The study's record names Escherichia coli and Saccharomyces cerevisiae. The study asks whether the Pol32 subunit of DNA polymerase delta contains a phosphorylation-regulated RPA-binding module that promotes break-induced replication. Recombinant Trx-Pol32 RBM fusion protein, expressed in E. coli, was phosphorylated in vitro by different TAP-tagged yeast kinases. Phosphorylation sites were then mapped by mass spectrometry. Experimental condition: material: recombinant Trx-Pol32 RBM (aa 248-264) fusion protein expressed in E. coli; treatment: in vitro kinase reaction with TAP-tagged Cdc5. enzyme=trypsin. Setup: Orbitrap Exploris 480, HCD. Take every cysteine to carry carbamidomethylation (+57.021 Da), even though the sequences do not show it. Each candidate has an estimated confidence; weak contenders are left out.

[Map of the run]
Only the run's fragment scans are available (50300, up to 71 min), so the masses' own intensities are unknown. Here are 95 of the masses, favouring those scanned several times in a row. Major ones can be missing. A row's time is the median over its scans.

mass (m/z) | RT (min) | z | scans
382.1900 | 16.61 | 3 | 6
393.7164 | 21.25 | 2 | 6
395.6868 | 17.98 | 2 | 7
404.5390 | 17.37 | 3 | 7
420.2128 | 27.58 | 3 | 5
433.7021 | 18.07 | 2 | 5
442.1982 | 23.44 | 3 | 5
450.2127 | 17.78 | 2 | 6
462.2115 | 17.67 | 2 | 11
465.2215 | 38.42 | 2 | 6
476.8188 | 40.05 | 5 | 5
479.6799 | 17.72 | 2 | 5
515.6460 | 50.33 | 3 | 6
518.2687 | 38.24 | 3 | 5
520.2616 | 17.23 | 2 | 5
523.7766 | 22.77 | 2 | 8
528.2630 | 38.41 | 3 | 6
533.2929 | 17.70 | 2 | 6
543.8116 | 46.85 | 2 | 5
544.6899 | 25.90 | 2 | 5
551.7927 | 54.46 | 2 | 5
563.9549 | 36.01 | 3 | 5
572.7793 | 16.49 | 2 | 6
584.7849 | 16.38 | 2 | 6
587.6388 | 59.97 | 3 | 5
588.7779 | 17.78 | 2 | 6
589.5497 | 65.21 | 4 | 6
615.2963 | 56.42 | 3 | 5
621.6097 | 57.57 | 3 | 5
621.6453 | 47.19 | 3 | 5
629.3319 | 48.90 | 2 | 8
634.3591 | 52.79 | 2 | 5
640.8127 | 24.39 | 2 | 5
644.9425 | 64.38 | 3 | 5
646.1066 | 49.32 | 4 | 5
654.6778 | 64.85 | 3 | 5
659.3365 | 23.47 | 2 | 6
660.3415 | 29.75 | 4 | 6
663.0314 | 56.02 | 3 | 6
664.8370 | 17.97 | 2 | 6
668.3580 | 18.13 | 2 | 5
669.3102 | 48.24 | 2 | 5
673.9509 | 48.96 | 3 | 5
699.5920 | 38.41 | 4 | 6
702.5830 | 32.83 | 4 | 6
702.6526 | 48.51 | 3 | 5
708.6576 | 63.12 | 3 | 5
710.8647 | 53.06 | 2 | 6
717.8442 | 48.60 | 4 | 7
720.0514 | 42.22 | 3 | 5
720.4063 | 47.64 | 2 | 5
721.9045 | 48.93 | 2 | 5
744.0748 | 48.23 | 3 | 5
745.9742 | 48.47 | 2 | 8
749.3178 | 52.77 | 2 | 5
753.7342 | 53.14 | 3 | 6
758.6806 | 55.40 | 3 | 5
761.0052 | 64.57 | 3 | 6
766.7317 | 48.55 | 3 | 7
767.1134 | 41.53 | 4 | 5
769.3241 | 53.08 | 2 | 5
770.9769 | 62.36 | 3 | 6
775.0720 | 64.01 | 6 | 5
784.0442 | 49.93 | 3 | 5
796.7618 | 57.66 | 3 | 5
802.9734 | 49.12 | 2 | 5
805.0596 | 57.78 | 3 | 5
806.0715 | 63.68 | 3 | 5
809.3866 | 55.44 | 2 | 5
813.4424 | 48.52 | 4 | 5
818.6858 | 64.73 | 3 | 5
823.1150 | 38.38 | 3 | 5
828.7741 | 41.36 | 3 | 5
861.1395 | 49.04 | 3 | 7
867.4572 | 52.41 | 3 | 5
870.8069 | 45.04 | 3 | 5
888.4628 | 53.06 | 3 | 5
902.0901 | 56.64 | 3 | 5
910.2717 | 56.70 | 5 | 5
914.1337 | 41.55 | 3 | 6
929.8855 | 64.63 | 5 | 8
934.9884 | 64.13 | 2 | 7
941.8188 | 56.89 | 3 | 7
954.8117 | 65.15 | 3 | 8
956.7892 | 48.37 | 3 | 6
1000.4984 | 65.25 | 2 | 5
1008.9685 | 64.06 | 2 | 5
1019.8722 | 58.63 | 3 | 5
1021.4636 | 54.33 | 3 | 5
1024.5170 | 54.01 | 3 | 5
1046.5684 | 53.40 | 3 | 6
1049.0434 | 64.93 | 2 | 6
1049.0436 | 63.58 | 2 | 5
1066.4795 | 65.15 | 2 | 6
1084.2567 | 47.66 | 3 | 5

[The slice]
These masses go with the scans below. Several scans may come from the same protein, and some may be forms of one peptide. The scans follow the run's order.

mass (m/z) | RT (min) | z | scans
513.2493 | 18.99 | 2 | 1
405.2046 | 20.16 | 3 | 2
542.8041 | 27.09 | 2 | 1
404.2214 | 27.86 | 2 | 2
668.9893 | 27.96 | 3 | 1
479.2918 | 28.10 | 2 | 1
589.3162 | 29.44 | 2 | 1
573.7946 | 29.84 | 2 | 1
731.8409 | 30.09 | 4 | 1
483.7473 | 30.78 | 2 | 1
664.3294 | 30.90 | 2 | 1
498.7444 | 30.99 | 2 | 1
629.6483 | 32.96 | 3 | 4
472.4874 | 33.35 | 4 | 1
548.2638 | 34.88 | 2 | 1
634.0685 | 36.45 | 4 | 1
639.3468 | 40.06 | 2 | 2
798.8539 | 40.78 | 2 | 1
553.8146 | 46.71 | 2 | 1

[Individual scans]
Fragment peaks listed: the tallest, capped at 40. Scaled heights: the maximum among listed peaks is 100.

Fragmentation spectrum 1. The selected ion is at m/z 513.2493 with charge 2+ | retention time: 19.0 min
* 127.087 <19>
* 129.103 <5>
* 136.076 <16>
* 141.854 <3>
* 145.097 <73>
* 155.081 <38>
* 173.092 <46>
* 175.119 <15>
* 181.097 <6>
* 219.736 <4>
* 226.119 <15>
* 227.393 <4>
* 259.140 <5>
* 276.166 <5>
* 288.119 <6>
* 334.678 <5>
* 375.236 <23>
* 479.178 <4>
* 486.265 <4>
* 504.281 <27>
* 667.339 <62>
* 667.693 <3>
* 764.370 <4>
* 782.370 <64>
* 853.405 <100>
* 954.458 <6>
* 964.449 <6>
Likeliest peptide: ATADYEVTR (0.99)
From: Modulator of FtsH protease HflC (hflC, P0ABC5)
Fragment matches:
- y1, 175.119
- y2, 276.166
- y3, 375.236
- y4, 504.281
- y5, 667.339
- y6, 782.370
- y7, 853.405
- y8, 954.458
- b2, 173.092
- y2-NH3, 259.140
- y4-H2O, 486.265
- y6-H2O, 764.370
- b2-H2O, 155.081
- b3-H2O, 226.119
- a2, 145.097
- internal-TAD, 288.119
- internal-ADYE, 479.178
- immonium Y, 136.076

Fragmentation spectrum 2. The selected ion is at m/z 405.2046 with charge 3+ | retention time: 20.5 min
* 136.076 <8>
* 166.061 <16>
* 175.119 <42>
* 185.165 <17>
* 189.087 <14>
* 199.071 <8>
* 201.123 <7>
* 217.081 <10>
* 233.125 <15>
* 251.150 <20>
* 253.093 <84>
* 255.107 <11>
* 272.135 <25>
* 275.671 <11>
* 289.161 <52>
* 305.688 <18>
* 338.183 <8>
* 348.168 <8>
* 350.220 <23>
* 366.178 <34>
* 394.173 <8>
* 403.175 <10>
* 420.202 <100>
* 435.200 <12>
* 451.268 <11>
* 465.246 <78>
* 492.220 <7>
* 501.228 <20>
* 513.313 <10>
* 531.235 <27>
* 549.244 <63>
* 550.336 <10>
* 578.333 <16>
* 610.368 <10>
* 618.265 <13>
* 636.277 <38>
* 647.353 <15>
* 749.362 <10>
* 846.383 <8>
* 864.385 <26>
Likeliest peptide: VIHDISEMNR (0.99)
From: Phosphoenolpyruvate synthase (ppsA, P23538)
Fragment matches:
- y1, 175.119
- y2, 289.161
- y3, 420.202
- y4, 549.244
- y5, 636.277
- y6, 749.362
- y7, 864.385
- y8^2+, 501.228
- b3, 350.220
- b4, 465.246
- b4^2+, 233.125
- b5, 578.333
- y2-NH3, 272.135
- y3-NH3, 403.175
- y4-H2O, 531.235
- y5-H2O, 618.265
- y6-H2O^2+, 366.178
- y7-H2O, 846.383
- y8-H2O^2+, 492.220
- b6-H2O, 647.353
- a2, 185.165
- a5, 550.336
- internal-SE-CO, 189.087
- internal-SE-H2O, 199.071
- internal-IS, 201.123
- internal-SE, 217.081
- internal-IH, 251.150
- internal-HD, 253.093

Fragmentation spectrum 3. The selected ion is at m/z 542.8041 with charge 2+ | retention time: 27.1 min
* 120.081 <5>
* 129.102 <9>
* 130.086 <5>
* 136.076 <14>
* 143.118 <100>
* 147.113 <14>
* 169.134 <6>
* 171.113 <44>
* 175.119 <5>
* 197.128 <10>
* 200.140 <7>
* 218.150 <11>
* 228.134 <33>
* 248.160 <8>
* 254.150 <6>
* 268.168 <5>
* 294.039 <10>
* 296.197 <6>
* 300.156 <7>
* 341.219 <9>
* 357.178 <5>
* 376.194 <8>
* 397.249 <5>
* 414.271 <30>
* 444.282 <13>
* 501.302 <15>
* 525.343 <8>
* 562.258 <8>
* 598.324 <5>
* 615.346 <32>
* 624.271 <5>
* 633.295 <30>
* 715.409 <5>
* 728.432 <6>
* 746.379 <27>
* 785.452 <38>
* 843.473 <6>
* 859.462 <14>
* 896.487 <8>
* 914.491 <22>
Likeliest peptide: GLEGINSPVAK (0.99)
From: Aspartate--tRNA ligase (aspS, Q8XCI7)
Fragment matches:
- y1, 147.113
- y2, 218.150
- y4, 414.271
- y5, 501.302
- y6, 615.346
- y7, 728.432
- y8, 785.452
- y9, 914.491
- b2, 171.113
- b3, 300.156
- b4, 357.178
- y1-H2O, 129.102
- y1-NH3, 130.086
- y2-H2O, 200.140
- y4-NH3, 397.249
- y6-NH3, 598.324
- y9-H2O, 896.487
- a2, 143.118
- internal-PV-CO, 169.134
- internal-PV, 197.128
- internal-IN, 228.134
- internal-PVA, 268.168

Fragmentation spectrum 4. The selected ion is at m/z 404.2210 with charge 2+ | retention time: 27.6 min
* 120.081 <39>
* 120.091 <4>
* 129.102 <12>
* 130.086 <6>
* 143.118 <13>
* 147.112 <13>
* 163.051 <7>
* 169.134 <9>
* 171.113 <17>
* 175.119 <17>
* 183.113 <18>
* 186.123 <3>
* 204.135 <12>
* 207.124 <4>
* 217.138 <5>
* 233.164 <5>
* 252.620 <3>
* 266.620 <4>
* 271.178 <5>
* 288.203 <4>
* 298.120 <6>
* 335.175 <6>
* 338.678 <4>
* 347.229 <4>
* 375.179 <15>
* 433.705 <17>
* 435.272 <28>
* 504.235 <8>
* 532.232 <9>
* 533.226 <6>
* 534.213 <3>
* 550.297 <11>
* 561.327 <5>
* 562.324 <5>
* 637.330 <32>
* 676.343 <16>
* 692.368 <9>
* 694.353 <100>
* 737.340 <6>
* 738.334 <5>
Likeliest peptide: LGSDFIR (0.99)
From: Transcriptional regulatory protein QseB (qseB, Q8XBS3)
Fragment matches:
- y1, 175.119
- y2, 288.203
- y3, 435.272
- y4, 550.297
- y5, 637.330
- y6, 694.353
- b2, 171.113
- y2-NH3, 271.178
- y6-H2O, 676.343
- y6-H2O^2+, 338.678
- a2, 143.118
- immonium F, 120.081

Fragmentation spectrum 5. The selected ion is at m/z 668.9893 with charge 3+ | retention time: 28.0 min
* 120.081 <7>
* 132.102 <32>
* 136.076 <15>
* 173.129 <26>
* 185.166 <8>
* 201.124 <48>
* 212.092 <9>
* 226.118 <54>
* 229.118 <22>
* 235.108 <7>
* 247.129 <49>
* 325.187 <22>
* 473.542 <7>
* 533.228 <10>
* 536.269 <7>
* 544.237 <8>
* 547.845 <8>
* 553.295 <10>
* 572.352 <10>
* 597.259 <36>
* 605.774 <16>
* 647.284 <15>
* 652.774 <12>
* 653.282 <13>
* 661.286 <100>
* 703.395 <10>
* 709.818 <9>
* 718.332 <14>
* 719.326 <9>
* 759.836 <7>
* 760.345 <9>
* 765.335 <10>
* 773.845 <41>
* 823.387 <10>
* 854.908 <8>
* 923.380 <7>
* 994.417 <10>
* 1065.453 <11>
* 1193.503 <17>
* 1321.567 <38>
Likeliest peptide: YAGNEHNHAAQQPQVLDI (0.99)
From: Large ribosomal subunit protein uL13 (rplM, P0AA12)
Fragment matches:
- y1, 132.102
- y2, 247.129
- b2, 235.108
- b8, 923.380
- b9, 994.417
- b10, 1065.453
- b10^2+, 533.228
- b11, 1193.503
- b11^2+, 597.259
- b12, 1321.567
- b12^2+, 661.286
- b13^2+, 709.818
- b14^2+, 773.845
- b15^2+, 823.387
- y2-H2O, 229.118
- b12-NH3^2+, 652.774
- b14-NH3^2+, 765.335
- internal-QP, 226.118
- internal-PQV, 325.187
- internal-PQVLD, 553.295
- immonium Y, 136.076

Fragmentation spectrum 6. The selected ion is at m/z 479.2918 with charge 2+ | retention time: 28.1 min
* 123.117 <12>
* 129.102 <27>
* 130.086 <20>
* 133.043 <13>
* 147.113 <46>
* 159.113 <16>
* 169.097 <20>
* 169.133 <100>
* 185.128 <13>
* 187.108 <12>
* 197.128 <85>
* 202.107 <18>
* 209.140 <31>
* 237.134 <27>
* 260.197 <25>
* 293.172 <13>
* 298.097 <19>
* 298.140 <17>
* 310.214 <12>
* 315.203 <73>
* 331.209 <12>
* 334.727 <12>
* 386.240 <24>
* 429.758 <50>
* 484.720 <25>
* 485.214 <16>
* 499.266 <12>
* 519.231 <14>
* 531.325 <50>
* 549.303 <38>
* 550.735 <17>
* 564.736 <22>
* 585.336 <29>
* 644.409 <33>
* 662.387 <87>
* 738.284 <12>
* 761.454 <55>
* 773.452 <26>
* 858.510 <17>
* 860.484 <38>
Likeliest peptide: VPVIYAPAK (0.99)
From: Quinoprotein glucose dehydrogenase (gcd, P15877)
Fragment matches:
- y1, 147.113
- y3, 315.203
- y4, 386.240
- y5, 549.303
- y6, 662.387
- y7, 761.454
- y8, 858.510
- y8^2+, 429.758
- b2, 197.128
- y1-H2O, 129.102
- y1-NH3, 130.086
- a2, 169.133
- internal-AP, 169.097
- internal-PVI, 310.214
Probably co-isolated: VSEISIVGR (2+), giving b2 187.108, y3 331.209, y5 531.325, y6 644.409, y7 773.452, y8 860.484

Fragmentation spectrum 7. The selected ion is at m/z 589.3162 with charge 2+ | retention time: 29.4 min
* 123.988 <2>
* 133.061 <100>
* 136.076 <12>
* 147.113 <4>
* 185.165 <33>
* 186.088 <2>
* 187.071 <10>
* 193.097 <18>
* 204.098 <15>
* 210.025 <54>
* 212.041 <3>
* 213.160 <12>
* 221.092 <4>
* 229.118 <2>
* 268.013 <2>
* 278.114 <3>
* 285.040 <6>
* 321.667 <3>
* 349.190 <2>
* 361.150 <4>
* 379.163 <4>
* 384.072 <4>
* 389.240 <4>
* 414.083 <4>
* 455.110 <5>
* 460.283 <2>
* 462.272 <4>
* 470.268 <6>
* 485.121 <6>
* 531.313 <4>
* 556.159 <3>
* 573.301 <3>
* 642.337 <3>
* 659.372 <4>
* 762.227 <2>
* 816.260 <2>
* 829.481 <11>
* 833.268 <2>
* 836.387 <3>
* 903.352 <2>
Likeliest peptide: GYQGIQAALEK (0.90)
From: NADH-quinone oxidoreductase subunit E (nuoE, P0AFD1)
Fragment matches:
- y1, 147.113
- y3, 389.240
- y5, 531.313
- y6, 659.372
- y8, 829.481
- b2, 221.092
- y9-H2O^2+, 470.268
- a2, 193.097
- immonium Y, 136.076

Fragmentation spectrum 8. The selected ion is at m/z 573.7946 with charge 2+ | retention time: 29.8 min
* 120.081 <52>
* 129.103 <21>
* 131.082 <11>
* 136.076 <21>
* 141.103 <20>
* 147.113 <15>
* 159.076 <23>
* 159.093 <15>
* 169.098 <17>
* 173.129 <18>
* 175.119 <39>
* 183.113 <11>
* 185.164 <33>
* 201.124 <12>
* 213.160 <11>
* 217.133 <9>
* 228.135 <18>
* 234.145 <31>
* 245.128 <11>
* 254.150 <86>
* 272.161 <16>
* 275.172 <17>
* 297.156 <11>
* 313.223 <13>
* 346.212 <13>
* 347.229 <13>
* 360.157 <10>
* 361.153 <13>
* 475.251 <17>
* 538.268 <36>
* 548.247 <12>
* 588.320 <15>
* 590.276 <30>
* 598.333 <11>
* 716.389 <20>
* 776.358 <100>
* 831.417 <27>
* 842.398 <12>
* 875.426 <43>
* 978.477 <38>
Likeliest peptide: ASLVWDEAQK (0.99)
From: Catalase HPII (katE, P21179)
Fragment matches:
- y1, 147.113
- y2, 275.172
- y3, 346.212
- y4, 475.251
- y5, 590.276
- y6, 776.358
- y7, 875.426
- b2, 159.076
- b3, 272.161
- y1-H2O, 129.103
- b3-H2O, 254.150
- a2, 131.082
- internal-SL-CO, 173.129
- internal-SL-H2O, 183.113
- internal-LV-CO, 185.164
- internal-SL, 201.124
- internal-LV, 213.160
- immonium W, 159.093

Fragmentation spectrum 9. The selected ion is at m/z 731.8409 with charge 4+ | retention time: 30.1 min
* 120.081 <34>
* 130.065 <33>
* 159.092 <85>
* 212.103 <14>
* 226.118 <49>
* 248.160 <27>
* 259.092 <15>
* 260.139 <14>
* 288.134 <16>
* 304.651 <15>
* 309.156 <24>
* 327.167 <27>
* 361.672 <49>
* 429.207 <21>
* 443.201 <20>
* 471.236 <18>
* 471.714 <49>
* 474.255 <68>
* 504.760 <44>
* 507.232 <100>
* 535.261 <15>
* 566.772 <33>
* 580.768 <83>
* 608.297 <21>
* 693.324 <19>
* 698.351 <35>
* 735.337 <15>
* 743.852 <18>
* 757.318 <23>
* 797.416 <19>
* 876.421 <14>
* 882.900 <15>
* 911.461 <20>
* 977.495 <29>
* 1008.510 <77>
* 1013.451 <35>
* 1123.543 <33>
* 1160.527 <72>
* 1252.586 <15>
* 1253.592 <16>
Likeliest peptide: HGYIHNYGAFPQTWEDPNVSHPETK (0.99)
From: Inorganic pyrophosphatase (IPP1, P00817, Saccharomyces cerevisiae)
Fragment matches:
- y2, 248.160
- y4, 474.255
- y6, 698.351
- y7, 797.416
- y8, 911.461
- y9, 1008.510
- y9^2+, 504.760
- y10, 1123.543
- y11, 1252.586
- b4, 471.236
- b5, 608.297
- b5^2+, 304.651
- b6^2+, 361.672
- b7^2+, 443.201
- b8^2+, 471.714
- b9, 1013.451
- b9^2+, 507.232
- b10, 1160.527
- b10^2+, 580.768
- b12^2+, 693.324
- b13^2+, 743.852
- b13-NH3^2+, 735.337
- internal-PN, 212.103
- internal-PQ, 226.118
- internal-TW-CO, 260.139
- internal-TW, 288.134
- internal-PQT-H2O, 309.156
- internal-PQT, 327.167
- internal-PNVSH, 535.261
- internal-PQTWED, 757.318
- immonium F, 120.081
- immonium W, 159.092
- y11 isotope, 1253.592

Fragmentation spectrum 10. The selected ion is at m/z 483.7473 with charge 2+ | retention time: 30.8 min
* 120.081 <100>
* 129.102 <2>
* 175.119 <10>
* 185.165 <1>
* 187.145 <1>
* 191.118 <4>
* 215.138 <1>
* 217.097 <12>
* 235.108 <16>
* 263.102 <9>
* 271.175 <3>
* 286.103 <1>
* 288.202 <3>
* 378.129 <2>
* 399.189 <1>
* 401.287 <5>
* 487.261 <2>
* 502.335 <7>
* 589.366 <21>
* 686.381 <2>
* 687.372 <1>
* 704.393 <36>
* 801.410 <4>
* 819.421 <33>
Likeliest peptide: FDDSTLIR (0.99)
From: Uncharacterized protein YbgA (ybgA, P24252)
Fragment matches:
- y1, 175.119
- y2, 288.202
- y3, 401.287
- y4, 502.335
- y5, 589.366
- y6, 704.393
- y7, 819.421
- b2, 263.102
- b3, 378.129
- y2-NH3, 271.175
- y6-H2O, 686.381
- y6-NH3, 687.372
- y7-H2O, 801.410
- a2, 235.108
- internal-TL-CO, 187.145
- internal-TL, 215.138
- immonium F, 120.081

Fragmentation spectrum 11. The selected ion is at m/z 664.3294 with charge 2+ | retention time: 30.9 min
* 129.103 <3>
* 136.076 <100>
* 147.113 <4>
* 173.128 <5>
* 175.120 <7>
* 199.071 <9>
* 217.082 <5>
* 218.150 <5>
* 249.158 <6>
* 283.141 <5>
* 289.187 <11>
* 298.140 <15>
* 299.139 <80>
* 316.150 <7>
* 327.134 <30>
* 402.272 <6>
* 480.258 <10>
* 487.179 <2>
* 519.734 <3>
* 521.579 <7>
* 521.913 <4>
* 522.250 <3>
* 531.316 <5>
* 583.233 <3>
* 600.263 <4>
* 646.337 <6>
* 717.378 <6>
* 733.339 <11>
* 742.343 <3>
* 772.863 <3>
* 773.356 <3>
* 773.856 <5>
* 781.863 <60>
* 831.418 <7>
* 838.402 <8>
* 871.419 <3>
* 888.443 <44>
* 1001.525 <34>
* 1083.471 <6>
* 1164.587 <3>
Likeliest peptide: YYLGNADEIAAK (0.99)
From: 2,3-bisphosphoglycerate-dependent phosphoglycerate mutase (gpmA, P62709)
Fragment matches:
- y1, 147.113
- y2, 218.150
- y3, 289.187
- y4, 402.272
- y5, 531.316
- y6, 646.337
- y7, 717.378
- y8, 831.418
- y9, 888.443
- y10, 1001.525
- y11, 1164.587
- b2, 327.134
- y1-H2O, 129.103
- y9-NH3, 871.419
- a2, 299.139
- immonium Y, 136.076

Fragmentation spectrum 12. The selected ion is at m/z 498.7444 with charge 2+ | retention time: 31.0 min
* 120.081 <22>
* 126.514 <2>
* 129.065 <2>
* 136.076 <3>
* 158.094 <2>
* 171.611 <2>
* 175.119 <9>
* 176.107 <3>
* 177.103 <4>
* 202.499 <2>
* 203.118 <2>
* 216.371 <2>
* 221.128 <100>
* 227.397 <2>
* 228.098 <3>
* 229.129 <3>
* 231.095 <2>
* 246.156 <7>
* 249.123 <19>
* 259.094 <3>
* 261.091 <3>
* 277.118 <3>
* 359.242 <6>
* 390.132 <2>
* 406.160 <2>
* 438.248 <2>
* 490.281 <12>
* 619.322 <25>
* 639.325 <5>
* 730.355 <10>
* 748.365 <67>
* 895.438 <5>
Likeliest peptide: TFEEMIAR (0.99)
From: Large ribosomal subunit protein uL13 (rplM, P0AA12)
Fragment matches:
- y1, 175.119
- y2, 246.156
- y3, 359.242
- y4, 490.281
- y5, 619.322
- y6, 748.365
- y7, 895.438
- b2, 249.123
- y1-NH3, 158.094
- y2-NH3, 229.129
- y6-H2O, 730.355
- a2, 221.128
- internal-EE-CO, 231.095
- internal-EE, 259.094
- internal-EM, 261.091
- internal-FE, 277.118
- internal-EEM, 390.132
- internal-FEE, 406.160
- immonium F, 120.081

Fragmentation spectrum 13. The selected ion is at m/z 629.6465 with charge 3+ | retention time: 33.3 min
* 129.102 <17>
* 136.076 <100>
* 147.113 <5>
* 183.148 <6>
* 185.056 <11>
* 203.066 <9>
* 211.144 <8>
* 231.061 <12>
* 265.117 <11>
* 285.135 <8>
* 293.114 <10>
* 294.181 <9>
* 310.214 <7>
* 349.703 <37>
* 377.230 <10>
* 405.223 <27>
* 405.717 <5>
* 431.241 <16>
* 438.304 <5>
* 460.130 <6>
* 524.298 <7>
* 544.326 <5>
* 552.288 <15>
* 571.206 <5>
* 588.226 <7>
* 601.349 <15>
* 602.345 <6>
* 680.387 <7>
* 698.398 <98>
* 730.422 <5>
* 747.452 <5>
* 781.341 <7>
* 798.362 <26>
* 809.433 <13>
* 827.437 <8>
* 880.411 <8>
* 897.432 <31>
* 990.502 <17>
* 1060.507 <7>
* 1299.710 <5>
Likeliest peptide: DDDNKPLVYEPGLHFK (0.99)
From: Modulator of FtsH protease HflC (hflC, P0ABC5)
Fragment matches:
- y1, 147.113
- y2, 294.181
- y3, 431.241
- y4, 544.326
- y5, 601.349
- y6, 698.398
- y6^2+, 349.703
- y7, 827.437
- y8, 990.502
- y11, 1299.710
- b2, 231.061
- b4, 460.130
- b5, 588.226
- b7, 798.362
- b8, 897.432
- y1-H2O, 129.102
- y7-H2O, 809.433
- y7-H2O^2+, 405.223
- b7-NH3, 781.341
- b8-NH3, 880.411
- a2, 203.066
- internal-PL-CO, 183.148
- internal-PL, 211.144
- internal-YE-CO, 265.117
- internal-HF, 285.135
- internal-YE, 293.114
- internal-PLV, 310.214
- internal-KPLV, 438.304
- immonium Y, 136.076

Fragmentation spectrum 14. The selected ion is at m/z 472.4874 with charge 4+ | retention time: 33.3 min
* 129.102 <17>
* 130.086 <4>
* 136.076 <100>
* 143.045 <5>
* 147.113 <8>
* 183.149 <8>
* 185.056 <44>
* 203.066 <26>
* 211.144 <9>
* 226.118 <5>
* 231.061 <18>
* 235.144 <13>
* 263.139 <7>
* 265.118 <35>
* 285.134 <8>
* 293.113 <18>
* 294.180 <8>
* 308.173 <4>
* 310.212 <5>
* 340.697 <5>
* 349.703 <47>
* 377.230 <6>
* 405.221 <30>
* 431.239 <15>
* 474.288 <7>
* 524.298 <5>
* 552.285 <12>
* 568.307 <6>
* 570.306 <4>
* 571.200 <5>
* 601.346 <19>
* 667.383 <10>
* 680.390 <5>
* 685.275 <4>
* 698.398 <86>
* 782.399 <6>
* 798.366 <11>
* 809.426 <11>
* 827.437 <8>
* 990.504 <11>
Same neutral mass as scan 13, in a different charge state and at about the same time. Shared peaks include scan 13's y1, y2, y3, y5, y6, y6^2+, y7 and y8.
Likeliest peptide: DDDNKPLVYEPGLHFK (0.99)
From: Modulator of FtsH protease HflC (hflC, P0ABC5)
Fragment matches:
- y1, 147.113
- y2, 294.180
- y3, 431.239
- y5, 601.346
- y6, 698.398
- y6^2+, 349.703
- y7, 827.437
- y8, 990.504
- b2, 231.061
- b6, 685.275
- b7, 798.366
- y1-H2O, 129.102
- y1-NH3, 130.086
- y7-H2O, 809.426
- y7-H2O^2+, 405.221
- b5-NH3, 571.200
- a2, 203.066
- internal-PL-CO, 183.149
- internal-PL, 211.144
- internal-VY-CO, 235.144
- internal-VY, 263.139
- internal-YE-CO, 265.118
- internal-HF, 285.134
- internal-YE, 293.113
- internal-GLH, 308.173
- internal-PLV, 310.212
- immonium Y, 136.076

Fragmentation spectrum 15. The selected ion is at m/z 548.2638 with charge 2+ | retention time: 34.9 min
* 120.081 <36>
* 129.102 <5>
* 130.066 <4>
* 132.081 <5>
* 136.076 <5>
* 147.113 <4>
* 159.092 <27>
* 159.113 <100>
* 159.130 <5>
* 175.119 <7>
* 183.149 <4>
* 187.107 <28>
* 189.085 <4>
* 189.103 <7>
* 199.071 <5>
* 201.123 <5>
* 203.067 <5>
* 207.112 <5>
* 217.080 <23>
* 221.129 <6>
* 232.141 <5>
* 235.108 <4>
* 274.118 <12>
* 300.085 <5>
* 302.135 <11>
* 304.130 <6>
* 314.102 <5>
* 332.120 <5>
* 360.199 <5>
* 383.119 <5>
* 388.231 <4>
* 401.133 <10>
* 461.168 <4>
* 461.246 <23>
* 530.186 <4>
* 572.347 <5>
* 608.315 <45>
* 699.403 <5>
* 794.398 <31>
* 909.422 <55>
Likeliest peptide: SVDWFTQGR (0.99)
From: Transcriptional regulatory protein QseB (qseB, Q8XBS3)
Fragment matches:
- y1, 175.119
- y2, 232.141
- y3, 360.199
- y4, 461.246
- y5, 608.315
- y6, 794.398
- y7, 909.422
- b2, 187.107
- b3, 302.135
- a2, 159.113
- immonium F, 120.081
- immonium W, 159.092

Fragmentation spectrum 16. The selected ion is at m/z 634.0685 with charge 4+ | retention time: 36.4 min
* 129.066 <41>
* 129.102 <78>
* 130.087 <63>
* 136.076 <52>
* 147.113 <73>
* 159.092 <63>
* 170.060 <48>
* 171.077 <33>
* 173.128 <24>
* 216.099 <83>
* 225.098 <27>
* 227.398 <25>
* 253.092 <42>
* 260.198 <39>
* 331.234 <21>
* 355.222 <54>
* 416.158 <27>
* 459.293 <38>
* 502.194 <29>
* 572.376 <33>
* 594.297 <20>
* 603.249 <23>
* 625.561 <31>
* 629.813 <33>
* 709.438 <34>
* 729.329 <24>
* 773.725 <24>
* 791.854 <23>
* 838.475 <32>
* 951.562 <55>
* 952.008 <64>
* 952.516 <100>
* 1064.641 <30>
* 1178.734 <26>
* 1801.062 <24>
Likeliest peptide: TNYDHPSAMDHSLLLEHLQALK (0.99)
From: Uridine kinase (udk, P0A8F6)
Fragment matches:
- y1, 147.113
- y2, 260.198
- y3, 331.234
- y4, 459.293
- y5, 572.376
- y6, 709.438
- y6^2+, 355.222
- y7, 838.475
- y8, 951.562
- y9, 1064.641
- y17^2+, 952.008
- b2, 216.099
- b14^2+, 791.854
- y1-H2O, 129.102
- y1-NH3, 130.087
- precursor-NH3^4+, 629.813
- internal-HS, 225.098
- internal-DH, 253.092
- internal-YDH, 416.158
- internal-PSAMD, 502.194
- immonium Y, 136.076
- y17^2+ isotope, 952.516

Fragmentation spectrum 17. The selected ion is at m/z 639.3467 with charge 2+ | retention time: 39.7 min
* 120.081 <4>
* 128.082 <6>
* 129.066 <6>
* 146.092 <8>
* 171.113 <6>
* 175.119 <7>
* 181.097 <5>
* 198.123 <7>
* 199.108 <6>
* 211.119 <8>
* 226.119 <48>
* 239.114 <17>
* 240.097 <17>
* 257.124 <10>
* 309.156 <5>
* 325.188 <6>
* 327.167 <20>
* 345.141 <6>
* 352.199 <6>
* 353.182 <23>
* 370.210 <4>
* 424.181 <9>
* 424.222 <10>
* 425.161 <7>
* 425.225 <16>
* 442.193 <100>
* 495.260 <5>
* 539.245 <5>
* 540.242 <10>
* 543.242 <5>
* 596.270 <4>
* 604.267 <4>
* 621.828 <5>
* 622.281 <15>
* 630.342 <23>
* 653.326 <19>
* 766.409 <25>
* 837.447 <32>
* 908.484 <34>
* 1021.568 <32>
Likeliest peptide: QQLAALIDSYR (0.99)
From: Uncharacterized protein YbgA (ybgA, P24252)
Fragment matches:
- y1, 175.119
- y4, 540.242
- y5, 653.326
- y5^2+, 327.167
- y6, 766.409
- y7, 837.447
- y8, 908.484
- y9, 1021.568
- b2, 257.124
- b3, 370.210
- b2-H2O, 239.114
- b2-NH3, 240.097
- b3-H2O, 352.199
- b3-NH3, 353.182
- b4-NH3, 424.222
- b5-NH3, 495.260
- precursor-H2O^2+, 630.342

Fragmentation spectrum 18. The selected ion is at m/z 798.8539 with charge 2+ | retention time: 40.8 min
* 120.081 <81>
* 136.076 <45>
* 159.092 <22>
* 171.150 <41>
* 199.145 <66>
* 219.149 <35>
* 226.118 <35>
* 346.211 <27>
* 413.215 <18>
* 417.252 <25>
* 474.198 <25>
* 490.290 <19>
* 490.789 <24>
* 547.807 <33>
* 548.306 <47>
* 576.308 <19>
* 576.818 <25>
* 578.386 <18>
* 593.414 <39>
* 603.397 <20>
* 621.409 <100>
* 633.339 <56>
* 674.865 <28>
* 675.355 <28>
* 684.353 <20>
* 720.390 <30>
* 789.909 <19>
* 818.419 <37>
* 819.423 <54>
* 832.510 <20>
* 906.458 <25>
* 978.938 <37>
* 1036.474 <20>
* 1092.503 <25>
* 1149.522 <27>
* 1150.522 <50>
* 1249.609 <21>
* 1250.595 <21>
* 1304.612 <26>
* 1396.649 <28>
Likeliest peptide: YEPDEENPMLGFR (0.50); anything else (0.50)
From: Phosphoenolpyruvate synthase (ppsA, P23538), if the peptide is right
Fragment matches:
- y6, 720.390
- y9, 1092.503
- y11, 1304.612
- immonium F, 120.081
- immonium Y, 136.076

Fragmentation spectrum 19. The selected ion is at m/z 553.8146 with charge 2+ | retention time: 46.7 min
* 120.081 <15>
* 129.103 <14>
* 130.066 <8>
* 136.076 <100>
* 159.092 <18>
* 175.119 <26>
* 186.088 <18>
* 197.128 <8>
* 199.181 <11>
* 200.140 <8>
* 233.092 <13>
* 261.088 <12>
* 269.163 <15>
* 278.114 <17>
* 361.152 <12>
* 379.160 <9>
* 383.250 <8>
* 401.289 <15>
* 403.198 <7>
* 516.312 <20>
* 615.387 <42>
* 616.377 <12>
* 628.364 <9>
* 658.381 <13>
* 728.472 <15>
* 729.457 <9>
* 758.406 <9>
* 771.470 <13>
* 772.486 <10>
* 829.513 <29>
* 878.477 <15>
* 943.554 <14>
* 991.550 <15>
Likeliest peptide: YNTLVDLLR (0.99)
From: Threonine--tRNA ligase, cytoplasmic (THS1, P04801, Saccharomyces cerevisiae)
Fragment matches:
- y1, 175.119
- y3, 401.289
- y4, 516.312
- y5, 615.387
- y6, 728.472
- y7, 829.513
- y8, 943.554
- b2, 278.114
- b3, 379.160
- b2-NH3, 261.088
- b3-H2O, 361.152
- immonium Y, 136.076

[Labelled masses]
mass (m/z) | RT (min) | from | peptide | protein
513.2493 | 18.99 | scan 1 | ATADYEVTR | hflC
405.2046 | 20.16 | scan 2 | VIHDISEMNR | ppsA
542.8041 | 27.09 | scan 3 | GLEGINSPVAK | aspS
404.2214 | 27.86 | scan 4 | LGSDFIR | qseB
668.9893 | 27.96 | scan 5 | YAGNEHNHAAQQPQVLDI | rplM
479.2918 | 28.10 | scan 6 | VPVIYAPAK | gcd
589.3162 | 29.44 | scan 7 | GYQGIQAALEK | nuoE
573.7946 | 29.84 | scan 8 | ASLVWDEAQK | katE
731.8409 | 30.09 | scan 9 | HGYIHNYGAFPQTWEDPNVSHPETK | IPP1
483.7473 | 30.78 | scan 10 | FDDSTLIR | ybgA
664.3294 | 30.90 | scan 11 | YYLGNADEIAAK | gpmA
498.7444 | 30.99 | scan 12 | TFEEMIAR | rplM
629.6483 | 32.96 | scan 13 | DDDNKPLVYEPGLHFK | hflC
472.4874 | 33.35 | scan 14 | DDDNKPLVYEPGLHFK | hflC
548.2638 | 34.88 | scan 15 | SVDWFTQGR | qseB
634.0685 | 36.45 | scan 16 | TNYDHPSAMDHSLLLEHLQALK | udk
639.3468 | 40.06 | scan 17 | QQLAALIDSYR | ybgA
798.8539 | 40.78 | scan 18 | YEPDEENPMLGFR (uncertain) | ppsA, if the peptide is right
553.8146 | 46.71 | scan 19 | YNTLVDLLR | THS1

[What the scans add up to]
- Scans 1, 13 and 14: 2 peptides of Modulator of FtsH protease HflC (hflC, P0ABC5). These scans cover residues 40-55 and 251-259 of its 334 residues.
- Scans 4 and 15: 2 peptides of Transcriptional regulatory protein QseB (qseB, Q8XBS3). These scans cover residues 26-34 and 201-207 of its 219 residues.
- Scans 5 and 12: 2 peptides of Large ribosomal subunit protein uL13 (rplM, P0AA12). These scans cover residues 88-95 and 125-142 of its 142 residues.
- Scans 10 and 17: 2 peptides of Uncharacterized protein YbgA (ybgA, P24252). These scans cover residues 6-13 and 113-123 of its 169 residues.